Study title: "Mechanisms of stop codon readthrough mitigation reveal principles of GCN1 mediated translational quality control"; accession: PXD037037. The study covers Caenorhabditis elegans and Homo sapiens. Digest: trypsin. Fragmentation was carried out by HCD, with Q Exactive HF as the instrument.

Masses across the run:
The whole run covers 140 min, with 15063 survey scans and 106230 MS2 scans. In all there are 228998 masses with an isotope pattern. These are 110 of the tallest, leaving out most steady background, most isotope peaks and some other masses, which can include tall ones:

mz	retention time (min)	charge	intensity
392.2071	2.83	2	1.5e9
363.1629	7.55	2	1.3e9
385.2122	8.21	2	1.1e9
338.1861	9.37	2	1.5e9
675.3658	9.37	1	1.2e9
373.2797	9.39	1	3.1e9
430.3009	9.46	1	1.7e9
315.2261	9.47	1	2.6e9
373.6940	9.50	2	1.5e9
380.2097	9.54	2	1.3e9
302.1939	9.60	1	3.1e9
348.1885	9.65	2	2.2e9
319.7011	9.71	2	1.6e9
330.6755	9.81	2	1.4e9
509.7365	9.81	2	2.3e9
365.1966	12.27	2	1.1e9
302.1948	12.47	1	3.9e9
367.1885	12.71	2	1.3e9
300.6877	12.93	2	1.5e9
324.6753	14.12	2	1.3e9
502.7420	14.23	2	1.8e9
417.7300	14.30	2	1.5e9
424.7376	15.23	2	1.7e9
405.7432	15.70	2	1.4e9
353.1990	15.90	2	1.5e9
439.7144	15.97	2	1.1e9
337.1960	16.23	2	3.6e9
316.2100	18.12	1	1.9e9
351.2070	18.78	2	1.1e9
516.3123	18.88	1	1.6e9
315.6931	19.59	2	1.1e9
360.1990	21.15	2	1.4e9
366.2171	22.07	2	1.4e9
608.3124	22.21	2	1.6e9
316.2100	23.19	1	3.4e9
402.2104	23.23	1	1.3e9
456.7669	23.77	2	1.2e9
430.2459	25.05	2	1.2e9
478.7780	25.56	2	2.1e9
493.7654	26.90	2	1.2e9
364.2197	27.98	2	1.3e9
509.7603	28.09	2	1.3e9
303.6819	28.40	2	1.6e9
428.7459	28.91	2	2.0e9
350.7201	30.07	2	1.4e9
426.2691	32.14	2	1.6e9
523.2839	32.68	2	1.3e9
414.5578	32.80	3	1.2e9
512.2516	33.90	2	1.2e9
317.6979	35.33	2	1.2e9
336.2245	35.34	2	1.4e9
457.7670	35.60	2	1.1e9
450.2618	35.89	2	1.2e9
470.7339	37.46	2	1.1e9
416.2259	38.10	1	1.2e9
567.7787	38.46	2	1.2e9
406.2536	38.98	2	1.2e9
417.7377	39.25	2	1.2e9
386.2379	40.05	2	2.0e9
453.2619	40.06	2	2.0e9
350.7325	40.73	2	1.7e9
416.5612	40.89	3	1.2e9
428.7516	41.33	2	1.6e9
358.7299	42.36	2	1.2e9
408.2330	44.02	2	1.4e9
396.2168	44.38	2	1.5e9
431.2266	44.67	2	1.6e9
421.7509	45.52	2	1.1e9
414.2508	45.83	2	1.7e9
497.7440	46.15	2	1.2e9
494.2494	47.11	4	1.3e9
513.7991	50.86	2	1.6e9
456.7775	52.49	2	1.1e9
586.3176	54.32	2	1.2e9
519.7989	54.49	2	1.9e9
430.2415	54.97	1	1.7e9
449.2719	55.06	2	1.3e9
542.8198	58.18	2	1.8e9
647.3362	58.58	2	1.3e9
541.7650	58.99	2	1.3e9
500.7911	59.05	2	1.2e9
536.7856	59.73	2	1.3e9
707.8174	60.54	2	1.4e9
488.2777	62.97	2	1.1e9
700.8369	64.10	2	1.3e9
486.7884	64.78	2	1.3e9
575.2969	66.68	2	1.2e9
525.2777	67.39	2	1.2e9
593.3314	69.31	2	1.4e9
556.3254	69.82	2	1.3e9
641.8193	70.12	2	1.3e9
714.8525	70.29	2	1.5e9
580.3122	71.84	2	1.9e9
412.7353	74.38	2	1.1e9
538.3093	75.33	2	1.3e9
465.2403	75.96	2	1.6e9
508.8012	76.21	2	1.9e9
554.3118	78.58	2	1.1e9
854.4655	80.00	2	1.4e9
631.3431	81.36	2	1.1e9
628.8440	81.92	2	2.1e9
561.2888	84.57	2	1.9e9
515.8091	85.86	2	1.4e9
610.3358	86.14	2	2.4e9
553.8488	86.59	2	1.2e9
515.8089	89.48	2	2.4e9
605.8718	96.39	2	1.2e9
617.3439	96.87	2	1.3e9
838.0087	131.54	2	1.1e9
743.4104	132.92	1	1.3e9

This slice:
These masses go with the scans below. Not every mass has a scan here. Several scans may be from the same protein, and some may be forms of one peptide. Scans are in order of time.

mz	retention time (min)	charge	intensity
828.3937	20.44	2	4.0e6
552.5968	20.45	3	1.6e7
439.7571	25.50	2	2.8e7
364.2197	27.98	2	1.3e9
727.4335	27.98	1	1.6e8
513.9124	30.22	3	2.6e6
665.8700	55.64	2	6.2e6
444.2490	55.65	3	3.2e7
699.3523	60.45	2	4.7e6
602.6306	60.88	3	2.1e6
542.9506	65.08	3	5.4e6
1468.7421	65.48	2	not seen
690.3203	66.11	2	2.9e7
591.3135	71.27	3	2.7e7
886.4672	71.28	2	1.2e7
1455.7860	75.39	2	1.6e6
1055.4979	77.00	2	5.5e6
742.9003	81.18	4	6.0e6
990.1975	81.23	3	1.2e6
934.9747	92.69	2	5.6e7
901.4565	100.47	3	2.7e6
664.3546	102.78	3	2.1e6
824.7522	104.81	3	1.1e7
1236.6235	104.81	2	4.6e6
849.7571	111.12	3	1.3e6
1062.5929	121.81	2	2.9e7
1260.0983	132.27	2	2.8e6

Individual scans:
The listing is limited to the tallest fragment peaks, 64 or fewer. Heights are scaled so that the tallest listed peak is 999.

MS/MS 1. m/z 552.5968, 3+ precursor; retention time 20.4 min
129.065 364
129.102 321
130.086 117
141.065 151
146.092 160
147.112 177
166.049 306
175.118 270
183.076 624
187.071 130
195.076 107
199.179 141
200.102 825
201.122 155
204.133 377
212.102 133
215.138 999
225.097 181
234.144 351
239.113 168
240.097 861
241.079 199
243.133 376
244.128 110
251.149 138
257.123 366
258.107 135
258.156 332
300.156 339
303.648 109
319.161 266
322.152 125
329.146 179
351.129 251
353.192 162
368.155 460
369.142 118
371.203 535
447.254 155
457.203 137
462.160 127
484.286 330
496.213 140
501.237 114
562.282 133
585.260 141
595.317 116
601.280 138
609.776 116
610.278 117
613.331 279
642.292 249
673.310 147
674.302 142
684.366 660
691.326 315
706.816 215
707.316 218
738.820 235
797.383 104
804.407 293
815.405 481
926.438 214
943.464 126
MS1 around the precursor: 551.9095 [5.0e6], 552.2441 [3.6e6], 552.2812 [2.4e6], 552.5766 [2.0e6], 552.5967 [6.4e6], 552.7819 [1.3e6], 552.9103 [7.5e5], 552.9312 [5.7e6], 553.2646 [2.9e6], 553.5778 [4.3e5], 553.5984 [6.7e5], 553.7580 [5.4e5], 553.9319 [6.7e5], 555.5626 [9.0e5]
Fragment assignments: 147.11 y1 +K; 234.14 y2 +S; 371.20 y3 +H; 484.29 y4 +L; 613.33 y5 +E; 684.37 y6 +A; 815.41 y7 +M; 943.46 y8 +Q; 200.10 b2 +AQ; 329.15 b3 +E; 457.20 b4 +Q; 585.26 b5 +Q; 129.10 y1-H2O; 130.09 y1-NH3; 353.19 y3-H2O; 595.32 y5-H2O; 926.44 y8-NH3; 183.08 b2-NH3
Putative peptide: AQEQQQQMAELHSK
Confidence: 99%
Competing matches: n/a
Source protein: Ribosome-binding protein 1 (RRBP1, Q9P2E9, Homo sapiens)

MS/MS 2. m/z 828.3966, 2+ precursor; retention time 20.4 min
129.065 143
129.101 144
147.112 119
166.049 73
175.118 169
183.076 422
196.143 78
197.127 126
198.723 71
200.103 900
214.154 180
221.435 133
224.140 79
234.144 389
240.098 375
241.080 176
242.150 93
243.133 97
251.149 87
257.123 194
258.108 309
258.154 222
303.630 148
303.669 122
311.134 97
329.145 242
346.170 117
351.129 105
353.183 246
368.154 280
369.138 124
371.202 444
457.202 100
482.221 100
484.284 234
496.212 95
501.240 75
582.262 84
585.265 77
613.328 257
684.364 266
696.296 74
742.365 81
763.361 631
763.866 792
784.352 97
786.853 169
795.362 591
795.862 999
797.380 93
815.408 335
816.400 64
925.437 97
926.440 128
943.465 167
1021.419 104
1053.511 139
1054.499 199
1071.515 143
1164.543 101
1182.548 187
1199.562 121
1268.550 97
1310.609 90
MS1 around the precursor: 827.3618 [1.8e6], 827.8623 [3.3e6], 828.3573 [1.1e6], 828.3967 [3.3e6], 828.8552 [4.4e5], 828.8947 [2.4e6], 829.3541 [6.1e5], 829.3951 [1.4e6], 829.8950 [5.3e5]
The same neutral mass as scan 1, at another charge and at about the same time. Recurring here: scan 1's y1, y2, y3, y4, y5, y6, y7 and y8.
Fragment assignments: 147.11 y1 +K; 234.14 y2 +S; 371.20 y3 +H; 484.28 y4 +L; 613.33 y5 +E; 684.36 y6 +A; 815.41 y7 +M; 943.47 y8 +Q; 1071.52 y9 +Q; 200.10 b2 +AQ; 329.15 b3 +E; 457.20 b4 +Q; 585.27 b5 +Q; 129.10 y1-H2O; 926.44 y8-NH3; 1053.51 y9-H2O; 1054.50 y9-NH3; 1182.55 y10-NH3; 1310.61 y11-NH3; 784.35 y13-NH3(2+); 183.08 b2-NH3; 311.13 b3-H2O; 696.30 b6-NH3; 1268.55 b11-NH3; 240.10 int QE-H2O; 243.13 int EL; 251.15 int LH; 257.12 int QQ; 258.11 int QE
Putative peptide: AQEQQQQMAELHSK
Confidence: 90%
Competing matches: n/a
Source protein: Ribosome-binding protein 1 (RRBP1, Q9P2E9, Homo sapiens)

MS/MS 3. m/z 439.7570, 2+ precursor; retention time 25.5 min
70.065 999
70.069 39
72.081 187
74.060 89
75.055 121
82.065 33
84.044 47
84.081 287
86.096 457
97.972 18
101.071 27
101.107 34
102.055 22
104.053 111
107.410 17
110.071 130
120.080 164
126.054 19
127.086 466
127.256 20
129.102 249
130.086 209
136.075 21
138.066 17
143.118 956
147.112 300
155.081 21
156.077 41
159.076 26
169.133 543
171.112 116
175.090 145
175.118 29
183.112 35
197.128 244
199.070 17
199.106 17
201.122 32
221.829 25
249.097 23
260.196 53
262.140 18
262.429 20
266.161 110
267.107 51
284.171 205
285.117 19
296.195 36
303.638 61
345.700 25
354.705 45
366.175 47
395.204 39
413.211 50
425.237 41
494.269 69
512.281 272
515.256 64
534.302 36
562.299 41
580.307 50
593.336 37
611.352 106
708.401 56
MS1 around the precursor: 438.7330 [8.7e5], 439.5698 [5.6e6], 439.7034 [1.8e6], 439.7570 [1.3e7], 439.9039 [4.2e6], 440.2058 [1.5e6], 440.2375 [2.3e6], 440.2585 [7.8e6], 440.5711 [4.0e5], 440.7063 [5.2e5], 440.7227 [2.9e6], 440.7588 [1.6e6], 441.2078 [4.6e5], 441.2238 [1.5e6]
Fragment assignments: 147.11 y1 +K; 284.17 y2 +H; 413.21 y3 +E; 512.28 y4 +V; 611.35 y5 +V; 708.40 y6 +P; 354.71 y6(2+); 171.11 b2 +GI; 129.10 y1-H2O; 130.09 y1-NH3; 266.16 y2-H2O; 395.20 y3-H2O; 494.27 y4-H2O; 593.34 y5-H2O; 345.70 y6-H2O(2+); 143.12 a2; 169.13 int PV-CO; 197.13 int PV; 249.10 int EH-H2O; 267.11 int EH; 296.20 int PVV; 366.18 int VEH; 425.24 int PVVE; 562.30 int PVVEH; 70.07 imm(P); 72.08 imm(V); 84.04 imm(E-H2O); 84.08 imm(K-NH3); 86.10 imm(L/I); 101.11 imm(K); 102.06 imm(E); 110.07 imm(H)
Putative peptide: GIPVVEHK
Confidence: 99%
Competing matches: n/a
Source protein: DNA topoisomerase 2-alpha (TOP2A, P11388, Homo sapiens) (or a close relative)

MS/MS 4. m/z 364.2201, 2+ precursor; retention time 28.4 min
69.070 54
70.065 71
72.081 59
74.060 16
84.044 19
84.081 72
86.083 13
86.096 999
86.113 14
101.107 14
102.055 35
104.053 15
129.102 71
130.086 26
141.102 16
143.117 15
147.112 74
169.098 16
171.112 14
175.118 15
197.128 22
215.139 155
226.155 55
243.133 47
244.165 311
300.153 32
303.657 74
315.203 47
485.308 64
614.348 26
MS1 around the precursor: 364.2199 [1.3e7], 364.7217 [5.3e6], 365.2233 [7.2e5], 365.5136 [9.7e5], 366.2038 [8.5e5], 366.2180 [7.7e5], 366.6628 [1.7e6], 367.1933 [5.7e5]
Fragment assignments: 147.11 y1 +K; 244.17 y2 +P; 315.20 y3 +A; 485.31 y5 +GL; 614.35 y6 +E; 243.13 b2 +IE; 300.15 b3 +G; 129.10 y1-H2O; 130.09 y1-NH3; 226.16 y2-H2O; 215.14 a2; 141.10 int AP-CO; 143.12 int GL-CO; 169.10 int AP; 171.11 int GL; 70.07 imm(P); 84.04 imm(E-H2O); 84.08 imm(K-NH3); 86.10 imm(L/I); 101.11 imm(K); 102.06 imm(E)
Putative peptide: IEGLAPK
Confidence: 99%
Competing matches: n/a
Source protein: Mitochondrial import receptor subunit TOM5 homolog (TOMM5, Q8N4H5, Homo sapiens)

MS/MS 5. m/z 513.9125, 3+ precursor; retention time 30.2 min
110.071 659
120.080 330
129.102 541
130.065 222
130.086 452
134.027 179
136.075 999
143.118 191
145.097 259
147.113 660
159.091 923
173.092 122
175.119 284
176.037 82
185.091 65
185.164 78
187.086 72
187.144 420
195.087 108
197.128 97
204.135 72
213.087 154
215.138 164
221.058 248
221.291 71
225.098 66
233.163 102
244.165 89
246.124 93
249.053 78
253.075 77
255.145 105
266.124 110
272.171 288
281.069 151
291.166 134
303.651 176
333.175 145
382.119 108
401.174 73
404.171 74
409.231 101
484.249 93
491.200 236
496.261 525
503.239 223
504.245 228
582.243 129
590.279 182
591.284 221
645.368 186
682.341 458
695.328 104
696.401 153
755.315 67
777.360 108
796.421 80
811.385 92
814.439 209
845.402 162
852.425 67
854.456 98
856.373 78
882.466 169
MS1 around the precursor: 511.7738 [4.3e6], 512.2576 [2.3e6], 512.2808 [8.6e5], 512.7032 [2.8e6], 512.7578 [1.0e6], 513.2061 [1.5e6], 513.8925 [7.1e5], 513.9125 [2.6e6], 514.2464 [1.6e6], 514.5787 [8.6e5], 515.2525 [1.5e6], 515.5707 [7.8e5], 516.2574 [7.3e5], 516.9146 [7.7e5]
Fragment assignments: 175.12 y1 +R; 272.17 y2 +P; 409.23 y3 +H; 496.26 y4 +S; 682.34 y5 +W; 845.40 y6 +Y; 582.24 b5; 695.33 b6 +L; 255.15 y2-NH3; 110.07 imm(H); 136.08 imm(Y); 159.09 imm(W)
Putative peptide: MGHQQLYWSHPR
Confidence: 99%
Competing matches: n/a
Source protein: Small ribosomal subunit protein uS14 (RPS29, P62273, Homo sapiens)

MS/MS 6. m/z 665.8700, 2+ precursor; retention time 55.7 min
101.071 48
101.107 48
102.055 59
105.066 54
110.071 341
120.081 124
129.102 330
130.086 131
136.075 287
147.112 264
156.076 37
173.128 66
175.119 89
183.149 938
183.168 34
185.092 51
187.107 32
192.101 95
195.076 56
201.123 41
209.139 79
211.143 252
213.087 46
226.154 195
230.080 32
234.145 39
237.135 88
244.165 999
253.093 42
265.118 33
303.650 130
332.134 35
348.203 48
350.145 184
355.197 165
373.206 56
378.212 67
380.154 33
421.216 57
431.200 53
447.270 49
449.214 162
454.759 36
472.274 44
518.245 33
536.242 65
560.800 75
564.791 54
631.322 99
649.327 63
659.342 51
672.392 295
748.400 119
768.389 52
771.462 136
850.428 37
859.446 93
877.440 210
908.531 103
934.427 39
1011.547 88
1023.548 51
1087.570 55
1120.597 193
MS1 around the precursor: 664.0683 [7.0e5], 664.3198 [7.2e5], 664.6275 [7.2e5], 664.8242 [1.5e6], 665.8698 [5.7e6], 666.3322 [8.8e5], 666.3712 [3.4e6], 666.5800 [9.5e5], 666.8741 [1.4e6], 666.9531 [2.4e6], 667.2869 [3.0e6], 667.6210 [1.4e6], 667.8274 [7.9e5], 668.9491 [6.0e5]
Fragment assignments: 147.11 y1 +K; 244.17 y2 +P; 373.21 y3 +E; 472.27 y4 +V; 672.39 y6 +SI; 771.46 y7 +V; 908.53 y8 +H; 454.76 y8(2+); 1023.55 y9 +D; 1120.60 y10 +P; 560.80 y10(2+); 211.14 b2 +PL; 659.34 b6; 1087.57 b10; 129.10 y1-H2O; 130.09 y1-NH3; 226.15 y2-H2O; 355.20 y3-H2O; 183.15 a2; 173.13 int SI-CO; 185.09 int PD-CO; 187.11 int VS; 201.12 int SI; 209.14 int HV-CO; 213.09 int PD; 237.14 int HV; 253.09 int DH; 350.15 int PDH; 449.21 int PDHV; 536.24 int PDHVS; 649.33 int PDHVSI; 101.11 imm(K); 102.06 imm(E); 110.07 imm(H)
Putative peptide: PLPDHVSIVEPK
Confidence: 99%
Competing matches: n/a
Source protein: Small ribosomal subunit protein uS3 (RPS3, P23396, Homo sapiens)

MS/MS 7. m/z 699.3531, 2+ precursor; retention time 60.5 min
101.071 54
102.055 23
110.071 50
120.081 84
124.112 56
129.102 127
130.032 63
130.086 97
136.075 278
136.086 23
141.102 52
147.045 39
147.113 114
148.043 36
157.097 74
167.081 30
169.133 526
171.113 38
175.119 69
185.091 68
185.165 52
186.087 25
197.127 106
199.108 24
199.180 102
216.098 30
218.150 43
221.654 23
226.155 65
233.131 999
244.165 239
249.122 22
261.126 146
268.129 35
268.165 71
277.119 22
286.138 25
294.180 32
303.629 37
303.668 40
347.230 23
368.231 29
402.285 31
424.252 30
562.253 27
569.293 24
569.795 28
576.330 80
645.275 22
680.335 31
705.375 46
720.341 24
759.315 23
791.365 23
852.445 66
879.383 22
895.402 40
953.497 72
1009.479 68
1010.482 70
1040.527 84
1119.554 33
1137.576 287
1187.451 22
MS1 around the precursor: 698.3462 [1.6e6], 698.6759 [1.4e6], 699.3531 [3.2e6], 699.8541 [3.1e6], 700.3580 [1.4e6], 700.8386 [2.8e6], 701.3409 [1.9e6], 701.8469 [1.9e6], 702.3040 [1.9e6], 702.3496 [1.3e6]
Fragment assignments: 147.11 y1 +K; 347.23 y3 +SL; 576.33 y5 +TQ; 705.38 y6 +E; 852.45 y7 +F; 953.50 y8 +T; 1040.53 y9 +S; 1137.58 y10 +P; 569.29 y10(2+); 261.13 b2 +M[Oxidation]L; 129.10 y1-H2O; 130.09 y1-NH3; 197.13 b2-CH4SO; 294.18 b3-CH4SO; 233.13 a2; 157.10 int PS-CO; 167.08 int PS-H2O; 185.09 int PS; 216.10 int QS; 249.12 int TF; 268.13 int PST-H2O; 277.12 int FE; 286.14 int PST; 562.25 int PSTFE; 101.07 imm(Q); 102.06 imm(E); 120.08 imm(F); 569.80 y10(2+) 13C
Putative peptide: M[Oxidation]LPSTFETQSLK
Confidence: 99%
Competing matches: n/a
Source protein: Mitochondrial proton/calcium exchanger protein (LETM1, O95202, Homo sapiens)

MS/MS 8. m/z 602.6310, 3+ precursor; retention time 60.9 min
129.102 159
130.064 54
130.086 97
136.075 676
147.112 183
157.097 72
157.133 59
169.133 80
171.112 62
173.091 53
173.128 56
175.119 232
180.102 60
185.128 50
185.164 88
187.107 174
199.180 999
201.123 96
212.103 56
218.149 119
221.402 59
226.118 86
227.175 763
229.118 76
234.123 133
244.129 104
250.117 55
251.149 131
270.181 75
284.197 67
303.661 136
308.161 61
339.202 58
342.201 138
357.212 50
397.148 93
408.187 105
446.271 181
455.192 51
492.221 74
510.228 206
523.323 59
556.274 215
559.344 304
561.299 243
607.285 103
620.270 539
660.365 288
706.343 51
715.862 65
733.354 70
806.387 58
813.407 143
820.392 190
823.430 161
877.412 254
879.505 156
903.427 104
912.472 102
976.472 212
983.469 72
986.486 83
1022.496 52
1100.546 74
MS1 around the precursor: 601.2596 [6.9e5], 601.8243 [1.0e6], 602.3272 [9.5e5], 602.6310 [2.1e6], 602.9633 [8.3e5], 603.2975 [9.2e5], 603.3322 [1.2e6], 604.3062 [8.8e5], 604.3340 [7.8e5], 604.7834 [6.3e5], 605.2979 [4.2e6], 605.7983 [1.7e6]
Fragment assignments: 175.12 y1 +R; 446.27 y4 +TAV; 561.30 y5 +D; 660.37 y6 +V; 823.43 y7 +Y; 986.49 y8 +Y; 1100.55 y9 +N; 251.15 b2 +IH; 510.23 b5 +SGD; 607.29 b6 +P; 706.34 b7 +V; 820.39 b8 +N; 983.47 b9 +Y; 492.22 b5-H2O; 397.15 int HSGD; 136.08 imm(Y)
Putative peptide: IHSGDPVNYYVDTAVR
Confidence: 99%
Competing matches: n/a
Source protein: Small ribosomal subunit protein uS3 (RPS3, P23396, Homo sapiens)

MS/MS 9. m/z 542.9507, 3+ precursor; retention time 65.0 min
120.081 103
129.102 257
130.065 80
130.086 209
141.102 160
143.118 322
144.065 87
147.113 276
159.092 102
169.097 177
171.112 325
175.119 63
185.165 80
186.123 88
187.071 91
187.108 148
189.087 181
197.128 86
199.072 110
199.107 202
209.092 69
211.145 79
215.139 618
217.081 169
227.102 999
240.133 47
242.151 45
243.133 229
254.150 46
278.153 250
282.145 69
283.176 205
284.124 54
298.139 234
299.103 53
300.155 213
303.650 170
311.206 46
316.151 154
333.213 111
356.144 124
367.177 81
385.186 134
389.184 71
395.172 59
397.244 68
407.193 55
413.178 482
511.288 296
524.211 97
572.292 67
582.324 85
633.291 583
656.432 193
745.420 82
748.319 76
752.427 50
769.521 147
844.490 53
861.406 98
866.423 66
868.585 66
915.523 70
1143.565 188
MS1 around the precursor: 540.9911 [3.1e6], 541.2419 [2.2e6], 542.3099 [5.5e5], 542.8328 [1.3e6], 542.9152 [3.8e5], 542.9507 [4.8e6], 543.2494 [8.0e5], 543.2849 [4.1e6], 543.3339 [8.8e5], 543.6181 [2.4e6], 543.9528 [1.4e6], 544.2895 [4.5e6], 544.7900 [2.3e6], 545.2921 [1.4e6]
Against scan 4, the neutral mass is about 899.40 Da heavier. Recurring here: scan 4's b2, b3 and y1. Shifted by that mass: scan 4's y2 to 1143.57 (y9 here).
Fragment assignments: 147.11 y1 +K; 278.15 y2 +M; 407.19 y3 +E; 633.29 y5 +PE; 748.32 y6 +D; 861.41 y7 +L; 1143.57 y9 +PK[Carbamidomethyl]; 572.29 y9(2+); 243.13 b2 +IE; 300.16 b3 +G; 129.10 y1-H2O; 130.09 y1-NH3; 389.18 y3-H2O; 282.15 b3-H2O; 215.14 a2; 242.15 int GLA; 356.14 int PEE; 511.29 int PK[Carbamidomethyl]LD
Putative peptide: IEGLAPK[Carbamidomethyl]LDPEEMK
Confidence: 75%
Competing matches: something unlisted (25%)
Source protein: Mitochondrial import receptor subunit TOM5 homolog (TOMM5, Q8N4H5, Homo sapiens), if the peptide is right

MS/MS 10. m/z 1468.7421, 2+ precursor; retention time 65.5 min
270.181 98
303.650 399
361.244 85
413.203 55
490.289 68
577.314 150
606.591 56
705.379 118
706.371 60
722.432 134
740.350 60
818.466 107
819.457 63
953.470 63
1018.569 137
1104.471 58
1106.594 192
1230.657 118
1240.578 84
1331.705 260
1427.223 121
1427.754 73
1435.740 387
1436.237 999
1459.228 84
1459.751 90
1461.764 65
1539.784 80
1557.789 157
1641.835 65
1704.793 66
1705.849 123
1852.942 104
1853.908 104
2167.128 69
Fragment assignments: 361.24 y3 +TLK; 490.29 y4 +E; 577.31 y5 +S; 705.38 y6 +Q; 818.47 y7 +L; 1018.57 y9 +TV; 1230.66 y11 +PD; 270.18 b3 +VVA; 722.43 b7; 1106.59 b11; 1331.71 b13 +PQ; 1557.79 b15 +PE; 706.37 b14-NH3(2+); 1539.78 b15-H2O; 1435.74 prec-CH4SO(2+); 1459.23 prec-NH3(2+); 413.20 int PDTV; 1436.24 prec-CH4SO(2+) 13C
Putative peptide: VVAAPQRPGTEPQPEM[Oxidation]PDTVLQSETLK via the M+2 peak
Confidence: 90%
Competing matches: n/a
Source protein: Mitochondrial proton/calcium exchanger protein (LETM1, O95202, Homo sapiens)

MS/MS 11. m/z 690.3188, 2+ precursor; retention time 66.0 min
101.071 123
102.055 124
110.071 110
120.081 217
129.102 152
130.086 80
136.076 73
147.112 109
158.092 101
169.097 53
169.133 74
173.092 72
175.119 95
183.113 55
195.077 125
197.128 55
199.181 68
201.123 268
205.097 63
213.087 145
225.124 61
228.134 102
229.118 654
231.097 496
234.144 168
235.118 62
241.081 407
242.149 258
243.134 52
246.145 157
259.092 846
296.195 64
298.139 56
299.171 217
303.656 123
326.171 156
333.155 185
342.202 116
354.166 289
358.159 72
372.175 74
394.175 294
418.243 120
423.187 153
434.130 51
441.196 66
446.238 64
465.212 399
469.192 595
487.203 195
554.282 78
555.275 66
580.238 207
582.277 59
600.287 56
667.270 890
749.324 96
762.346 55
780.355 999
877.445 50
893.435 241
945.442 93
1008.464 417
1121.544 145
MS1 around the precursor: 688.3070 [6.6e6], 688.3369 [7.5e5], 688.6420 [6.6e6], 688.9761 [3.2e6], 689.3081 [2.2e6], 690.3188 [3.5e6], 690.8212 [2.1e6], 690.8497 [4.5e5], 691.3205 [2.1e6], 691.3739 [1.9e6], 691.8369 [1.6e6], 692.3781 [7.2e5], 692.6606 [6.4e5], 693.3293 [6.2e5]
Fragment assignments: 147.11 y1 +K; 234.14 y2 +S; 394.18 y3 +C[Carbamidomethyl]; 465.21 y4 +A; 580.24 y5 +D; 667.27 y6 +S; 780.36 y7 +L; 893.44 y8 +I; 1008.46 y9 +D; 1121.54 y10 +I; 259.09 b2 +EE; 372.18 b3 +I; 487.20 b4 +D; 600.29 b5 +I; 129.10 y1-H2O; 130.09 y1-NH3; 762.35 y7-H2O; 241.08 b2-H2O; 354.17 b3-H2O; 469.19 b4-H2O; 582.28 b5-H2O; 102.06 a1; 231.10 a2; 183.11 int LS-H2O; 201.12 int LS; 225.12 int EI-H2O; 229.12 int ID; 243.13 int EI; 342.20 int IDI; 358.16 int EID; 434.13 int SDAC[Carbamidomethyl]
Putative peptide: EEIDILSDAC[Carbamidomethyl]SK
Confidence: 99%
Competing matches: n/a
Source protein: Mitochondrial proton/calcium exchanger protein (LETM1, O95202, Homo sapiens)

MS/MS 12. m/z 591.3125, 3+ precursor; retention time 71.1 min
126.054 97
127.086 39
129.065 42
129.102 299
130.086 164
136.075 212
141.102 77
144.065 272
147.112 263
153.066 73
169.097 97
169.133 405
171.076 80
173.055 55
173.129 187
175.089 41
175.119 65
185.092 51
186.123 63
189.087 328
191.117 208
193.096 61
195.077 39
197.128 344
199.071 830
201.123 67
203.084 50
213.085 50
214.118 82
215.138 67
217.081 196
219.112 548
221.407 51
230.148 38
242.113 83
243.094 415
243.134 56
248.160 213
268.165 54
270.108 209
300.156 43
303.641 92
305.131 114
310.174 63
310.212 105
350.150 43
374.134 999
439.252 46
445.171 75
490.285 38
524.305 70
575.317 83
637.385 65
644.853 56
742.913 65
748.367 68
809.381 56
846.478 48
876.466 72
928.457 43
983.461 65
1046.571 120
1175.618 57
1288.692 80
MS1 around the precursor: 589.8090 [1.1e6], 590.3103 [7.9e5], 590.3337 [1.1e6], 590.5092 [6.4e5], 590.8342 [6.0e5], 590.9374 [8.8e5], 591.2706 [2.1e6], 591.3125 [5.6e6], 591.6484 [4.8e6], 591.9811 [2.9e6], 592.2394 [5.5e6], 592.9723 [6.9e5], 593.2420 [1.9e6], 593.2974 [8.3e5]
Fragment assignments: 147.11 y1 +K; 248.16 y2 +T; 490.29 y4 +EI; 748.37 y6 +EE; 876.47 y7 +K; 1046.57 y9 +GL; 1175.62 y10 +E; 1288.69 y11 +L; 644.85 y11(2+); 742.91 y13(2+) +PV; 217.08 b2 +DT; 129.10 y1-H2O; 130.09 y1-NH3; 230.15 y2-H2O; 199.07 b2-H2O; 270.11 b3-H2O; 189.09 a2; 268.17 int APV; 300.16 int LEG; 310.21 int PVL; 439.25 int PVLE
Putative peptide: DTAPVLEGLKEEEITK
Confidence: 99%
Competing matches: n/a
Source protein: Mitochondrial proton/calcium exchanger protein (LETM1, O95202, Homo sapiens)

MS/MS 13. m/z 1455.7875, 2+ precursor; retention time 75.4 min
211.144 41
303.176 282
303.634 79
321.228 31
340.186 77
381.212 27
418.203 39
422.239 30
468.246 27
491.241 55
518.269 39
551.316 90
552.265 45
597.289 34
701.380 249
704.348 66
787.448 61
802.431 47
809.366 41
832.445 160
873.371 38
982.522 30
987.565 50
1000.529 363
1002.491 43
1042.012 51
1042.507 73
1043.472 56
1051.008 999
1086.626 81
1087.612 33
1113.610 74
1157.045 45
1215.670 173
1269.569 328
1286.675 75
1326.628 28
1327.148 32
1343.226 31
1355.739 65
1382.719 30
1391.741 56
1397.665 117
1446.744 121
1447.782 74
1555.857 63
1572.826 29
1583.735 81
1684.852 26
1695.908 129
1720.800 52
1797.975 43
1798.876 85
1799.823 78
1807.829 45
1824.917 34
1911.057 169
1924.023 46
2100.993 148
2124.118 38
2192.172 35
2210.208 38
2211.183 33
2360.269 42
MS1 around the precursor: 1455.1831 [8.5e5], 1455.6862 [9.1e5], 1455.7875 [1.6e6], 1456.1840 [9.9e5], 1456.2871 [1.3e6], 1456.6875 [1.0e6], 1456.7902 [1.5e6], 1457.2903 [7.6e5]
Fragment assignments: 491.24 y4; 701.38 y6 +PI; 802.43 y7 +T; 1000.53 y9 +PT; 1113.61 y10 +L; 1355.74 y12 +EI; 1695.91 y15 +PKD; 1924.02 y17 +VE; 2124.12 y19 +SI; 2360.27 y21 +HV; 1286.68 y23(2+) +PD; 1343.23 y24(2+) +L; 1391.74 y25(2+) +P; 551.32 b5; 787.45 b7 +HV; 987.57 b9 +SI; 1086.63 b10 +V; 1215.67 b11 +E; 1555.86 b14 +PKD; 1797.98 b16 +EI; 1911.06 b17 +L; 2210.21 b20 +PTT; 1382.72 b25(2+); 982.52 y9-H2O; 321.23 b3-H2O; 2192.17 b20-H2O
Putative peptide: KPLPDHVSIVEPKDEILPTTPISEQK
Confidence: 99%
Competing matches: n/a
Source protein: Small ribosomal subunit protein uS3 (RPS3, P23396, Homo sapiens)

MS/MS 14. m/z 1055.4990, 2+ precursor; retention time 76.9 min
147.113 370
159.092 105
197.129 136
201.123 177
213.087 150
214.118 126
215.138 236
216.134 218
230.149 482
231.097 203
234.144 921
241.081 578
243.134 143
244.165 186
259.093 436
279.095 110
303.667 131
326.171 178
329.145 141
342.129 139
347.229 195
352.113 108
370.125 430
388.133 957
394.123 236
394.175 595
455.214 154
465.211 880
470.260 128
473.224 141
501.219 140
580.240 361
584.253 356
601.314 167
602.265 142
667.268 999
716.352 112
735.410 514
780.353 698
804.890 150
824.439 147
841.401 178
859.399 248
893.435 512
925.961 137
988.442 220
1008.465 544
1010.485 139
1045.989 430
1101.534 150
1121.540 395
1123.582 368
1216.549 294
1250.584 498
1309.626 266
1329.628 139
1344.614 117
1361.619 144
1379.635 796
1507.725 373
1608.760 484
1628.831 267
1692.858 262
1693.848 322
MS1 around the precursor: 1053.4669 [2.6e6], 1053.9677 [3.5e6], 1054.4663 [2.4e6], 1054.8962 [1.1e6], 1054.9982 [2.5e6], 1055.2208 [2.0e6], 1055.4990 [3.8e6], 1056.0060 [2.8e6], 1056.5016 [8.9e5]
Fragment assignments: 147.11 y1 +K; 234.14 y2 +S; 394.18 y3 +C[Carbamidomethyl]; 465.21 y4 +A; 580.24 y5 +D; 667.27 y6 +S; 780.35 y7 +L; 893.44 y8 +I; 1008.47 y9 +D; 1121.54 y10 +I; 1250.58 y11 +E; 1379.64 y12 +E; 1507.73 y13 +K; 1608.76 y14 +T; 804.89 y14(2+); 925.96 y16(2+) +EI; 259.09 b2 +EE; 388.13 b3 +E; 501.22 b4 +I; 602.27 b5 +T; 859.40 b7 +KE; 988.44 b8 +E; 1101.53 b9 +I; 1216.55 b10 +D; 1329.63 b11 +I; 216.13 y2-H2O; 1361.62 y12-H2O; 241.08 b2-H2O; 370.13 b3-H2O; 584.25 b5-H2O; 841.40 b7-H2O; 231.10 a2; 473.22 a4; 1045.99 prec-H2O(2+); 197.13 int IT-H2O; 201.12 int LS; 215.14 int IT; 230.15 int TK; 243.13 int EI
Putative peptide: EEEITKEEIDILSDAC[Carbamidomethyl]SK via the M+1 peak
Confidence: 99%
Competing matches: n/a
Source protein: Mitochondrial proton/calcium exchanger protein (LETM1, O95202, Homo sapiens)

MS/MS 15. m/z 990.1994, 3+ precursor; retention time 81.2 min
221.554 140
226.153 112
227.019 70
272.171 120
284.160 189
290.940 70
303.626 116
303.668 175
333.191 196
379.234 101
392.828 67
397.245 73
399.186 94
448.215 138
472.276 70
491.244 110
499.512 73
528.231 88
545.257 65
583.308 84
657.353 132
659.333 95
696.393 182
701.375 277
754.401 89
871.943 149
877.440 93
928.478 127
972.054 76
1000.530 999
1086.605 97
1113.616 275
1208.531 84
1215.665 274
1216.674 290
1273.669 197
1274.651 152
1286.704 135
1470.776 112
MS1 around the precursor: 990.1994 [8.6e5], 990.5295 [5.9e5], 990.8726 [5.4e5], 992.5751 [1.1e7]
Fragment assignments: 491.24 y4; 701.38 y6 +PI; 1000.53 y9 +PTT; 1113.62 y10 +L; 1470.78 y13 +DEI; 1286.70 y23(2+); 284.16 b2 +K[Carboxymethyl]P; 397.25 b3 +L; 1273.67 b11; 871.94 b15(2+); 928.48 b16(2+) +I; 379.23 b3-H2O; 226.15 int PK; 583.31 int PKDEI; 696.39 int PKDEIL
Putative peptide: K[Carboxymethyl]PLPDHVSIVEPKDEILPTTPISEQK
Confidence: 35%
Competing matches: something unlisted (65%)
Source protein: Small ribosomal subunit protein uS3 (RPS3, P23396, Homo sapiens), if the peptide is right

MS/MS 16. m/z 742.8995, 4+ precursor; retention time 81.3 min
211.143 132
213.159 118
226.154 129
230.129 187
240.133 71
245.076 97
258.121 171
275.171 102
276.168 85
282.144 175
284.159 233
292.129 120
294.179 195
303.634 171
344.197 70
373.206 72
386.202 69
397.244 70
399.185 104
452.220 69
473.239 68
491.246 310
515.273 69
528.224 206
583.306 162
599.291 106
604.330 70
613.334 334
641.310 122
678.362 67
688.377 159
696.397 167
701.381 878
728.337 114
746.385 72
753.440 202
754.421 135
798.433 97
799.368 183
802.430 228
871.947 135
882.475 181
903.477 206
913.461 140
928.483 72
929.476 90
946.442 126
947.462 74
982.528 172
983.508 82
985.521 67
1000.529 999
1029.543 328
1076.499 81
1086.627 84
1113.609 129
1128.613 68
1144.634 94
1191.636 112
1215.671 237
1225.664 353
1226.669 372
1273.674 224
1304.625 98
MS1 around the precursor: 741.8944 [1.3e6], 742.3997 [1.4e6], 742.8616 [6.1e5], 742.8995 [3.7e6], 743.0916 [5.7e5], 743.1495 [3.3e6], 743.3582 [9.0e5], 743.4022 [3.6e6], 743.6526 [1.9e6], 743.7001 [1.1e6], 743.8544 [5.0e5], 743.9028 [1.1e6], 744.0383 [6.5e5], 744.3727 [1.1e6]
Against scan 13, the neutral mass is about 58.01 Da heavier. Recurring here: that scan's y4, y6, y7, y9 and y10. Shifted by that mass: scan 13's b10 to 1144.63, b11 to 1273.67.
Fragment assignments: 275.17 y2 +QK; 491.25 y4 +SE; 604.33 y5 +I; 701.38 y6 +P; 802.43 y7 +T; 903.48 y8 +T; 1000.53 y9 +P; 1113.61 y10 +L; 284.16 b2 +K[Carboxymethyl]P; 397.24 b3 +L; 746.39 b6 +PDH; 1144.63 b10; 1273.67 b11 +E; 871.95 b15(2+); 928.48 b16(2+) +I; 386.20 y3-H2O; 473.24 y4-H2O; 982.53 y9-H2O; 983.51 y9-NH3; 798.43 b14-H2O(2+); 211.14 int PL; 213.16 int IV; 226.15 int PK; 245.08 int DE; 583.31 int PKDEI
Putative peptide: K[Carboxymethyl]PLPDHVSIVEPKDEILPTTPISEQK
Confidence: 55%
Competing matches: KPLPDHVSIVEPK[Carboxymethyl]DEILPTTPISEQK (15%); something unlisted (30%)
The site of the modification is ambiguous.
Source protein: Small ribosomal subunit protein uS3 (RPS3, P23396, Homo sapiens), if the peptide is right

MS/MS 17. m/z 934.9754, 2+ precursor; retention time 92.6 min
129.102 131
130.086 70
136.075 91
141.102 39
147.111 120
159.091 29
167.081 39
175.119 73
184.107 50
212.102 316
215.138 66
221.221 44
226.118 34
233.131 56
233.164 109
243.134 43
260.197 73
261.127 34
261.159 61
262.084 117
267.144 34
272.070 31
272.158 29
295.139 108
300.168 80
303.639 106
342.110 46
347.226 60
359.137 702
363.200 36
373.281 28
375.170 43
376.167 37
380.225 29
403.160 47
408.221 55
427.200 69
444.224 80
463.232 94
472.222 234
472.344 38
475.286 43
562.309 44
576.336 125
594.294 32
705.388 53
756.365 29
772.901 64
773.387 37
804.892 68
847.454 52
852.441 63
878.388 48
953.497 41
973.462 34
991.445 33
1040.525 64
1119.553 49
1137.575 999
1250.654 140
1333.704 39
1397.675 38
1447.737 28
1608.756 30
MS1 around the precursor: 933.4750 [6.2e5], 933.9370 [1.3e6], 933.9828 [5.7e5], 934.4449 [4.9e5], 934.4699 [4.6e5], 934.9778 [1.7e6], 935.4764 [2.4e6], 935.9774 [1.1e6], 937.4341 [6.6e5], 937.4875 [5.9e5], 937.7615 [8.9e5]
Relative to scan 7, the neutral mass is about 471.24 Da heavier. The peaks in common include that scan's y1, y3, y5, y6, y7, y8, y9 and y10.
Fragment assignments: 147.11 y1 +K; 260.20 y2 +L; 347.23 y3 +S; 475.29 y4 +Q; 576.34 y5 +T; 705.39 y6 +E; 852.44 y7 +F; 953.50 y8 +T; 1040.53 y9 +S; 1137.58 y10 +P; 1250.65 y11 +L; 1397.68 y12 +M[Oxidation]; 756.37 y13(2+) +N; 804.89 y14(2+) +P; 261.16 b2 +LF; 129.10 y1-H2O; 130.09 y1-NH3; 1119.55 y10-H2O; 1333.70 y12-CH4SO; 1447.74 y13-CH4SO; 772.90 y14-CH4SO(2+); 233.16 a2; 359.14 int PNM[Oxidation]; 375.17 int NM[Oxidation]L; 472.22 int PNM[Oxidation]L
Putative peptide: LFPNM[Oxidation]LPSTFETQSLK
Confidence: 99%
Competing matches: n/a
Source protein: Mitochondrial proton/calcium exchanger protein (LETM1, O95202, Homo sapiens)

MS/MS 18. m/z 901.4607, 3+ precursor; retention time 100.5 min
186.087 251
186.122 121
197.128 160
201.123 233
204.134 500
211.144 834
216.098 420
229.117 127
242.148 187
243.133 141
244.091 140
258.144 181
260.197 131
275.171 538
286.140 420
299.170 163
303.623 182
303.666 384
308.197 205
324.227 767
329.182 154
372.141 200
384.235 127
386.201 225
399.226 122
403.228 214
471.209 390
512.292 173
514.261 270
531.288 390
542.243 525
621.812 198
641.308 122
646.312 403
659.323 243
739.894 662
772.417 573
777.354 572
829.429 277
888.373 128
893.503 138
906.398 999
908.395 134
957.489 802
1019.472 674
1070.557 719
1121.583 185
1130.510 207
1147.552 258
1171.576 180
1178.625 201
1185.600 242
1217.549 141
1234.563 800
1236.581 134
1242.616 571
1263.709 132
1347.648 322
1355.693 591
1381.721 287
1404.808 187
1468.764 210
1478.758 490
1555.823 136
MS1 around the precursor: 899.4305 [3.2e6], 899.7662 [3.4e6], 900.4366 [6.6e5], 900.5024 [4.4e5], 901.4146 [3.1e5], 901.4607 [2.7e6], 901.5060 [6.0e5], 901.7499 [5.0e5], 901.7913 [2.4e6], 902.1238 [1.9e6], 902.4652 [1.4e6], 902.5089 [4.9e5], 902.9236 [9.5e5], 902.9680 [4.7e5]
Fragment assignments: 204.13 y2 +GK; 275.17 y3 +A; 403.23 y4 +Q; 531.29 y5 +Q; 646.31 y6 +D; 777.35 y7 +M; 906.40 y8 +E; 1019.47 y9 +L; 1147.55 y10 +Q; 1234.56 y11 +S; 1347.65 y12 +I; 384.24 b3 +RVQ; 512.29 b4 +Q; 659.32 b5 +M[Oxidation]; 772.42 b6 +I; 829.43 b7 +G; 957.49 b8 +Q; 1070.56 b9 +I; 1185.60 b10 +D; 1242.62 b11 +G; 621.81 b11(2+); 1355.69 b12 +L; 1555.82 b14 +IS; 186.12 y2-H2O; 258.14 y3-NH3; 386.20 y4-NH3; 514.26 y5-NH3; 888.37 y8-H2O; 1130.51 y10-NH3; 1217.55 y11-NH3; 641.31 b5-H2O; 1178.63 b11-CH4SO; 186.09 int GQ; 201.12 int IS; 216.10 int SQ; 229.12 int ID; 242.15 int QI; 243.13 int LE; 244.09 int DQ; 286.14 int IDG; 299.17 int IGQ; 329.18 int ISQ; 399.23 int IDGL
Putative peptide: RVQQM[Oxidation]IGQIDGLISQLEMDQQAGK
Confidence: 90%
Competing matches: n/a
Source protein: Mitochondrial proton/calcium exchanger protein (LETM1, O95202, Homo sapiens)

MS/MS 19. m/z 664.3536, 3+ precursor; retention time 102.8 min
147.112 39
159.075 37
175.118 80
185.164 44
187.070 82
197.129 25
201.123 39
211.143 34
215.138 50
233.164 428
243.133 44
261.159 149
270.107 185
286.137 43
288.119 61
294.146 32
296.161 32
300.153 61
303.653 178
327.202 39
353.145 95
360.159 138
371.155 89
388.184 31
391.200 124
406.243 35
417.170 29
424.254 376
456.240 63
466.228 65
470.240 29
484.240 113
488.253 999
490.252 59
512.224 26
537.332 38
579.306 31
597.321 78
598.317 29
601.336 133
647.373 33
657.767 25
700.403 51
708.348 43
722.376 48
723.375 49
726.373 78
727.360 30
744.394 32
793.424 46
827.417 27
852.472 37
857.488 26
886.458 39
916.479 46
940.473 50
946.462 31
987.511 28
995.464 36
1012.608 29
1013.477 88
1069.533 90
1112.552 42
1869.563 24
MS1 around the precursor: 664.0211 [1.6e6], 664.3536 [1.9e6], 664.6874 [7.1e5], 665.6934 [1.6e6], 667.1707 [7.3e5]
Fragment assignments: -
Putative peptide: no reliable match

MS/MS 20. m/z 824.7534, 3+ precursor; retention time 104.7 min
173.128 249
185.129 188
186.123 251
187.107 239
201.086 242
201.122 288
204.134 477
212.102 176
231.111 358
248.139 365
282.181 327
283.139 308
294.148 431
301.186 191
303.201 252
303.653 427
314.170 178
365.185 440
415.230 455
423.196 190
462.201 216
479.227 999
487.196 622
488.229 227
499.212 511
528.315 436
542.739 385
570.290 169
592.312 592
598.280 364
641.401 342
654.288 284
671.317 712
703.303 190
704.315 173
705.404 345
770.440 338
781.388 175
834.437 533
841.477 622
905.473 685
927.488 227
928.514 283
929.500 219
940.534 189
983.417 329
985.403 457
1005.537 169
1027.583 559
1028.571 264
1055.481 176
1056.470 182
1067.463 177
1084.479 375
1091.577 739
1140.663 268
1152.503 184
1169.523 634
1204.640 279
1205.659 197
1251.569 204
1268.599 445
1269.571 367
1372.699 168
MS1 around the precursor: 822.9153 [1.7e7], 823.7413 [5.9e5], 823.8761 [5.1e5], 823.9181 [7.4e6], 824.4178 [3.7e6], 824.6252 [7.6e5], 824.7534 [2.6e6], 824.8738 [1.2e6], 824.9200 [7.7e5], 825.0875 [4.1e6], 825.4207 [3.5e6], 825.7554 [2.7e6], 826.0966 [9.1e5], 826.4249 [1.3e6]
Fragment assignments: 294.15 y2 +M[Oxidation]K; 365.19 y3 +A; 479.23 y4 +N; 592.31 y5 +I; 834.44 y7 +EL; 905.47 y8 +A; 1091.58 y10 +SV; 185.13 b2 +LA; 282.18 b3 +P; 671.32 b7; 1055.48 b11; 1169.52 b12 +N; 1268.60 b13 +V; 301.19 y3-CH4SO; 415.23 y4-CH4SO; 462.20 y4-NH3; 528.32 y5-CH4SO; 641.40 y6-CH4SO; 770.44 y7-CH4SO; 841.48 y8-CH4SO; 1027.58 y10-CH4SO; 1140.66 y11-CH4SO; 654.29 b7-NH3; 1152.50 b12-NH3; 1251.57 b13-NH3; 283.14 int PAN; 314.17 int AEL; 487.20 int PANGM[Oxidation]; 499.21 int PTGEN; 598.28 int PTGENV
Putative peptide: LAPANGM[Oxidation]PTGENVISVAELINAM[Oxidation]K
Confidence: 99%
Competing matches: n/a
Source protein: Mitochondrial proton/calcium exchanger protein (LETM1, O95202, Homo sapiens)

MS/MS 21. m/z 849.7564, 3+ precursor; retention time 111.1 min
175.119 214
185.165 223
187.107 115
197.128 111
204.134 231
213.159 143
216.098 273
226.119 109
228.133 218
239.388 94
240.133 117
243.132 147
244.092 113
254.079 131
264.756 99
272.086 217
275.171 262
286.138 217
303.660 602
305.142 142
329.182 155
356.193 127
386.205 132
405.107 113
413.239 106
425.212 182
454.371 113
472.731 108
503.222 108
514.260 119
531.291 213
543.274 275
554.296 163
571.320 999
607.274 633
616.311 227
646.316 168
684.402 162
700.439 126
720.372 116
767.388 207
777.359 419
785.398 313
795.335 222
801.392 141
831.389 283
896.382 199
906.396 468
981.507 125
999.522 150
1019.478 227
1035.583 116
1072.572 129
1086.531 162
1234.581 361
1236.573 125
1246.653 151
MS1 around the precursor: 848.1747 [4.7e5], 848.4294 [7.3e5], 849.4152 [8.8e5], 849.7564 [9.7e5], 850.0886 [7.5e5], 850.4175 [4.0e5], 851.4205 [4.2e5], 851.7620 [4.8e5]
Fragment assignments: 204.13 y2 +GK; 275.17 y3 +A; 531.29 y5 +QQ; 646.32 y6 +D; 777.36 y7 +M; 906.40 y8 +E; 1019.48 y9 +L; 1234.58 y11 +SQ; 228.13 b2 +VQ; 356.19 b3 +Q; 503.22 b4 +M[Oxidation]; 616.31 b5 +I; 801.39 b7 +GQ; 1086.53 b10 +IDG; 187.11 y2-NH3; 386.21 y4-NH3; 514.26 y5-NH3; 286.14 int IDG; 329.18 int ISQ
Putative peptide: VQQM[Oxidation]IGQIDGLISQLEMDQQAGK via the M+1 peak
Confidence: 99%
Competing matches: n/a
Source protein: Mitochondrial proton/calcium exchanger protein (LETM1, O95202, Homo sapiens)

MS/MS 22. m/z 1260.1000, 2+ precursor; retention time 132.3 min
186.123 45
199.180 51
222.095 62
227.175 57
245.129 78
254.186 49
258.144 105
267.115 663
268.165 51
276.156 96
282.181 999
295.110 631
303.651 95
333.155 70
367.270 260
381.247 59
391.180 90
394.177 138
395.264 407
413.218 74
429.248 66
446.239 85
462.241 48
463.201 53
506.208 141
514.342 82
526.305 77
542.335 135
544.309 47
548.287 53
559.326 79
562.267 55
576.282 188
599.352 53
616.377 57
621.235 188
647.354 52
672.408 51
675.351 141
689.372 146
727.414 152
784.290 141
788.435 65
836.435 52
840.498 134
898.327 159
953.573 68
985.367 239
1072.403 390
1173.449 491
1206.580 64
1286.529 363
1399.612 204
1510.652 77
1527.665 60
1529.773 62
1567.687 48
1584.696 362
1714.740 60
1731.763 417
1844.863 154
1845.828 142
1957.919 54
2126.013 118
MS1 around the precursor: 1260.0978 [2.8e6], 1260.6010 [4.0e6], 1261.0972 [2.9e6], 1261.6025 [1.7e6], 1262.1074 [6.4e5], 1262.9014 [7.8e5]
Fragment assignments: 276.16 y2 +EK; 391.18 y3 +D; 506.21 y4 +D; 621.24 y5 +D; 784.29 y6 +Y; 898.33 y7 +N; 985.37 y8 +S; 1072.40 y9 +S; 1173.45 y10 +T; 1286.53 y11 +L; 1399.61 y12 +L; 1527.67 y13 +Q; 1584.70 y14 +G; 1731.76 y15 +F; 1844.86 y16 +I; 1957.92 y17 +L; 2126.01 y19 +PA; 295.11 b2 +MY; 394.18 b3 +V; 562.27 b5 +PA; 675.35 b6 +L; 788.44 b7 +I; 258.14 y2-H2O; 1510.65 y13-NH3; 1567.69 y14-NH3; 1714.74 y15-NH3; 267.12 a2; 647.35 a6; 199.18 int LI-CO; 227.18 int LI; 268.17 int VPA; 282.18 int PAL; 333.16 int FGQ; 381.25 int VPAL; 395.26 int PALI; 446.24 int IFGQ; 599.35 int PALIFG
Putative peptide: MYVPALIFGQLLTSSNYDDDEK
Confidence: 99%
Competing matches: n/a
Source protein: DNA topoisomerase 2-alpha (TOP2A, P11388, Homo sapiens)

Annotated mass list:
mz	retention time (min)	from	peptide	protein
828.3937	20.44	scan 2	AQEQQQQMAELHSK	RRBP1
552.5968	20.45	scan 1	AQEQQQQMAELHSK	RRBP1
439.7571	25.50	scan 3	GIPVVEHK	TOP2A (or a close relative)
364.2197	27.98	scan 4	IEGLAPK	TOMM5
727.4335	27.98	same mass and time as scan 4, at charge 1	IEGLAPK	TOMM5
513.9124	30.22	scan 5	MGHQQLYWSHPR	RPS29
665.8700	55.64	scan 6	PLPDHVSIVEPK	RPS3
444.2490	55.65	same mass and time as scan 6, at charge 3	PLPDHVSIVEPK	RPS3
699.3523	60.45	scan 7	M[Oxidation]LPSTFETQSLK	LETM1
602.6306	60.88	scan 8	IHSGDPVNYYVDTAVR	RPS3
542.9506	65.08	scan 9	IEGLAPK[Carbamidomethyl]LDPEEMK (uncertain)	TOMM5, if the peptide is right
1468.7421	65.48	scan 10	VVAAPQRPGTEPQPEM[Oxidation]PDTVLQSETLK via the M+2 peak	LETM1
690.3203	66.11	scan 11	EEIDILSDAC[Carbamidomethyl]SK	LETM1
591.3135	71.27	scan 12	DTAPVLEGLKEEEITK	LETM1
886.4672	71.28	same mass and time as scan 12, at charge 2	DTAPVLEGLKEEEITK	LETM1
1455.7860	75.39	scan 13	KPLPDHVSIVEPKDEILPTTPISEQK	RPS3
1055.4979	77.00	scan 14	EEEITKEEIDILSDAC[Carbamidomethyl]SK via the M+1 peak	LETM1
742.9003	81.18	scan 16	K[Carboxymethyl]PLPDHVSIVEPKDEILPTTPISEQK (uncertain)	RPS3, if the peptide is right
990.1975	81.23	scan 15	K[Carboxymethyl]PLPDHVSIVEPKDEILPTTPISEQK (only a guess)	RPS3, if the peptide is right
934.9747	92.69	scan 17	LFPNM[Oxidation]LPSTFETQSLK	LETM1
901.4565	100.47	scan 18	RVQQM[Oxidation]IGQIDGLISQLEMDQQAGK	LETM1
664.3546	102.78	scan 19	unknown	-
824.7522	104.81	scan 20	LAPANGM[Oxidation]PTGENVISVAELINAM[Oxidation]K	LETM1
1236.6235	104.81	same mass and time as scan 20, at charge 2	LAPANGM[Oxidation]PTGENVISVAELINAM[Oxidation]K	LETM1
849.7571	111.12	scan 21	VQQM[Oxidation]IGQIDGLISQLEMDQQAGK via the M+1 peak	LETM1
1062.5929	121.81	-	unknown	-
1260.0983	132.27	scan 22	MYVPALIFGQLLTSSNYDDDEK	TOP2A

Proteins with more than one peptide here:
- Scans 3 and 22: 2 peptides of DNA topoisomerase 2-alpha (TOP2A, P11388, Homo sapiens). These scans cover residues 124-131 and 135-156 of its 1531 residues. 1 of the peptides could also come from a close relative.
- Scans 6, 8 and 13: 3 peptides of Small ribosomal subunit protein uS3 (RPS3, P23396, Homo sapiens). These scans cover residues 158-173 and 202-227 of its 243 residues. Scans 15 and 16 may belong here too.
- Scans 7, 10, 11, 12, 14, 17, 18, 20 and 21: 9 peptides of Mitochondrial proton/calcium exchanger protein (LETM1, O95202, Homo sapiens). These scans cover residues 231-246, 500-554 and 611-658 of its 739 residues.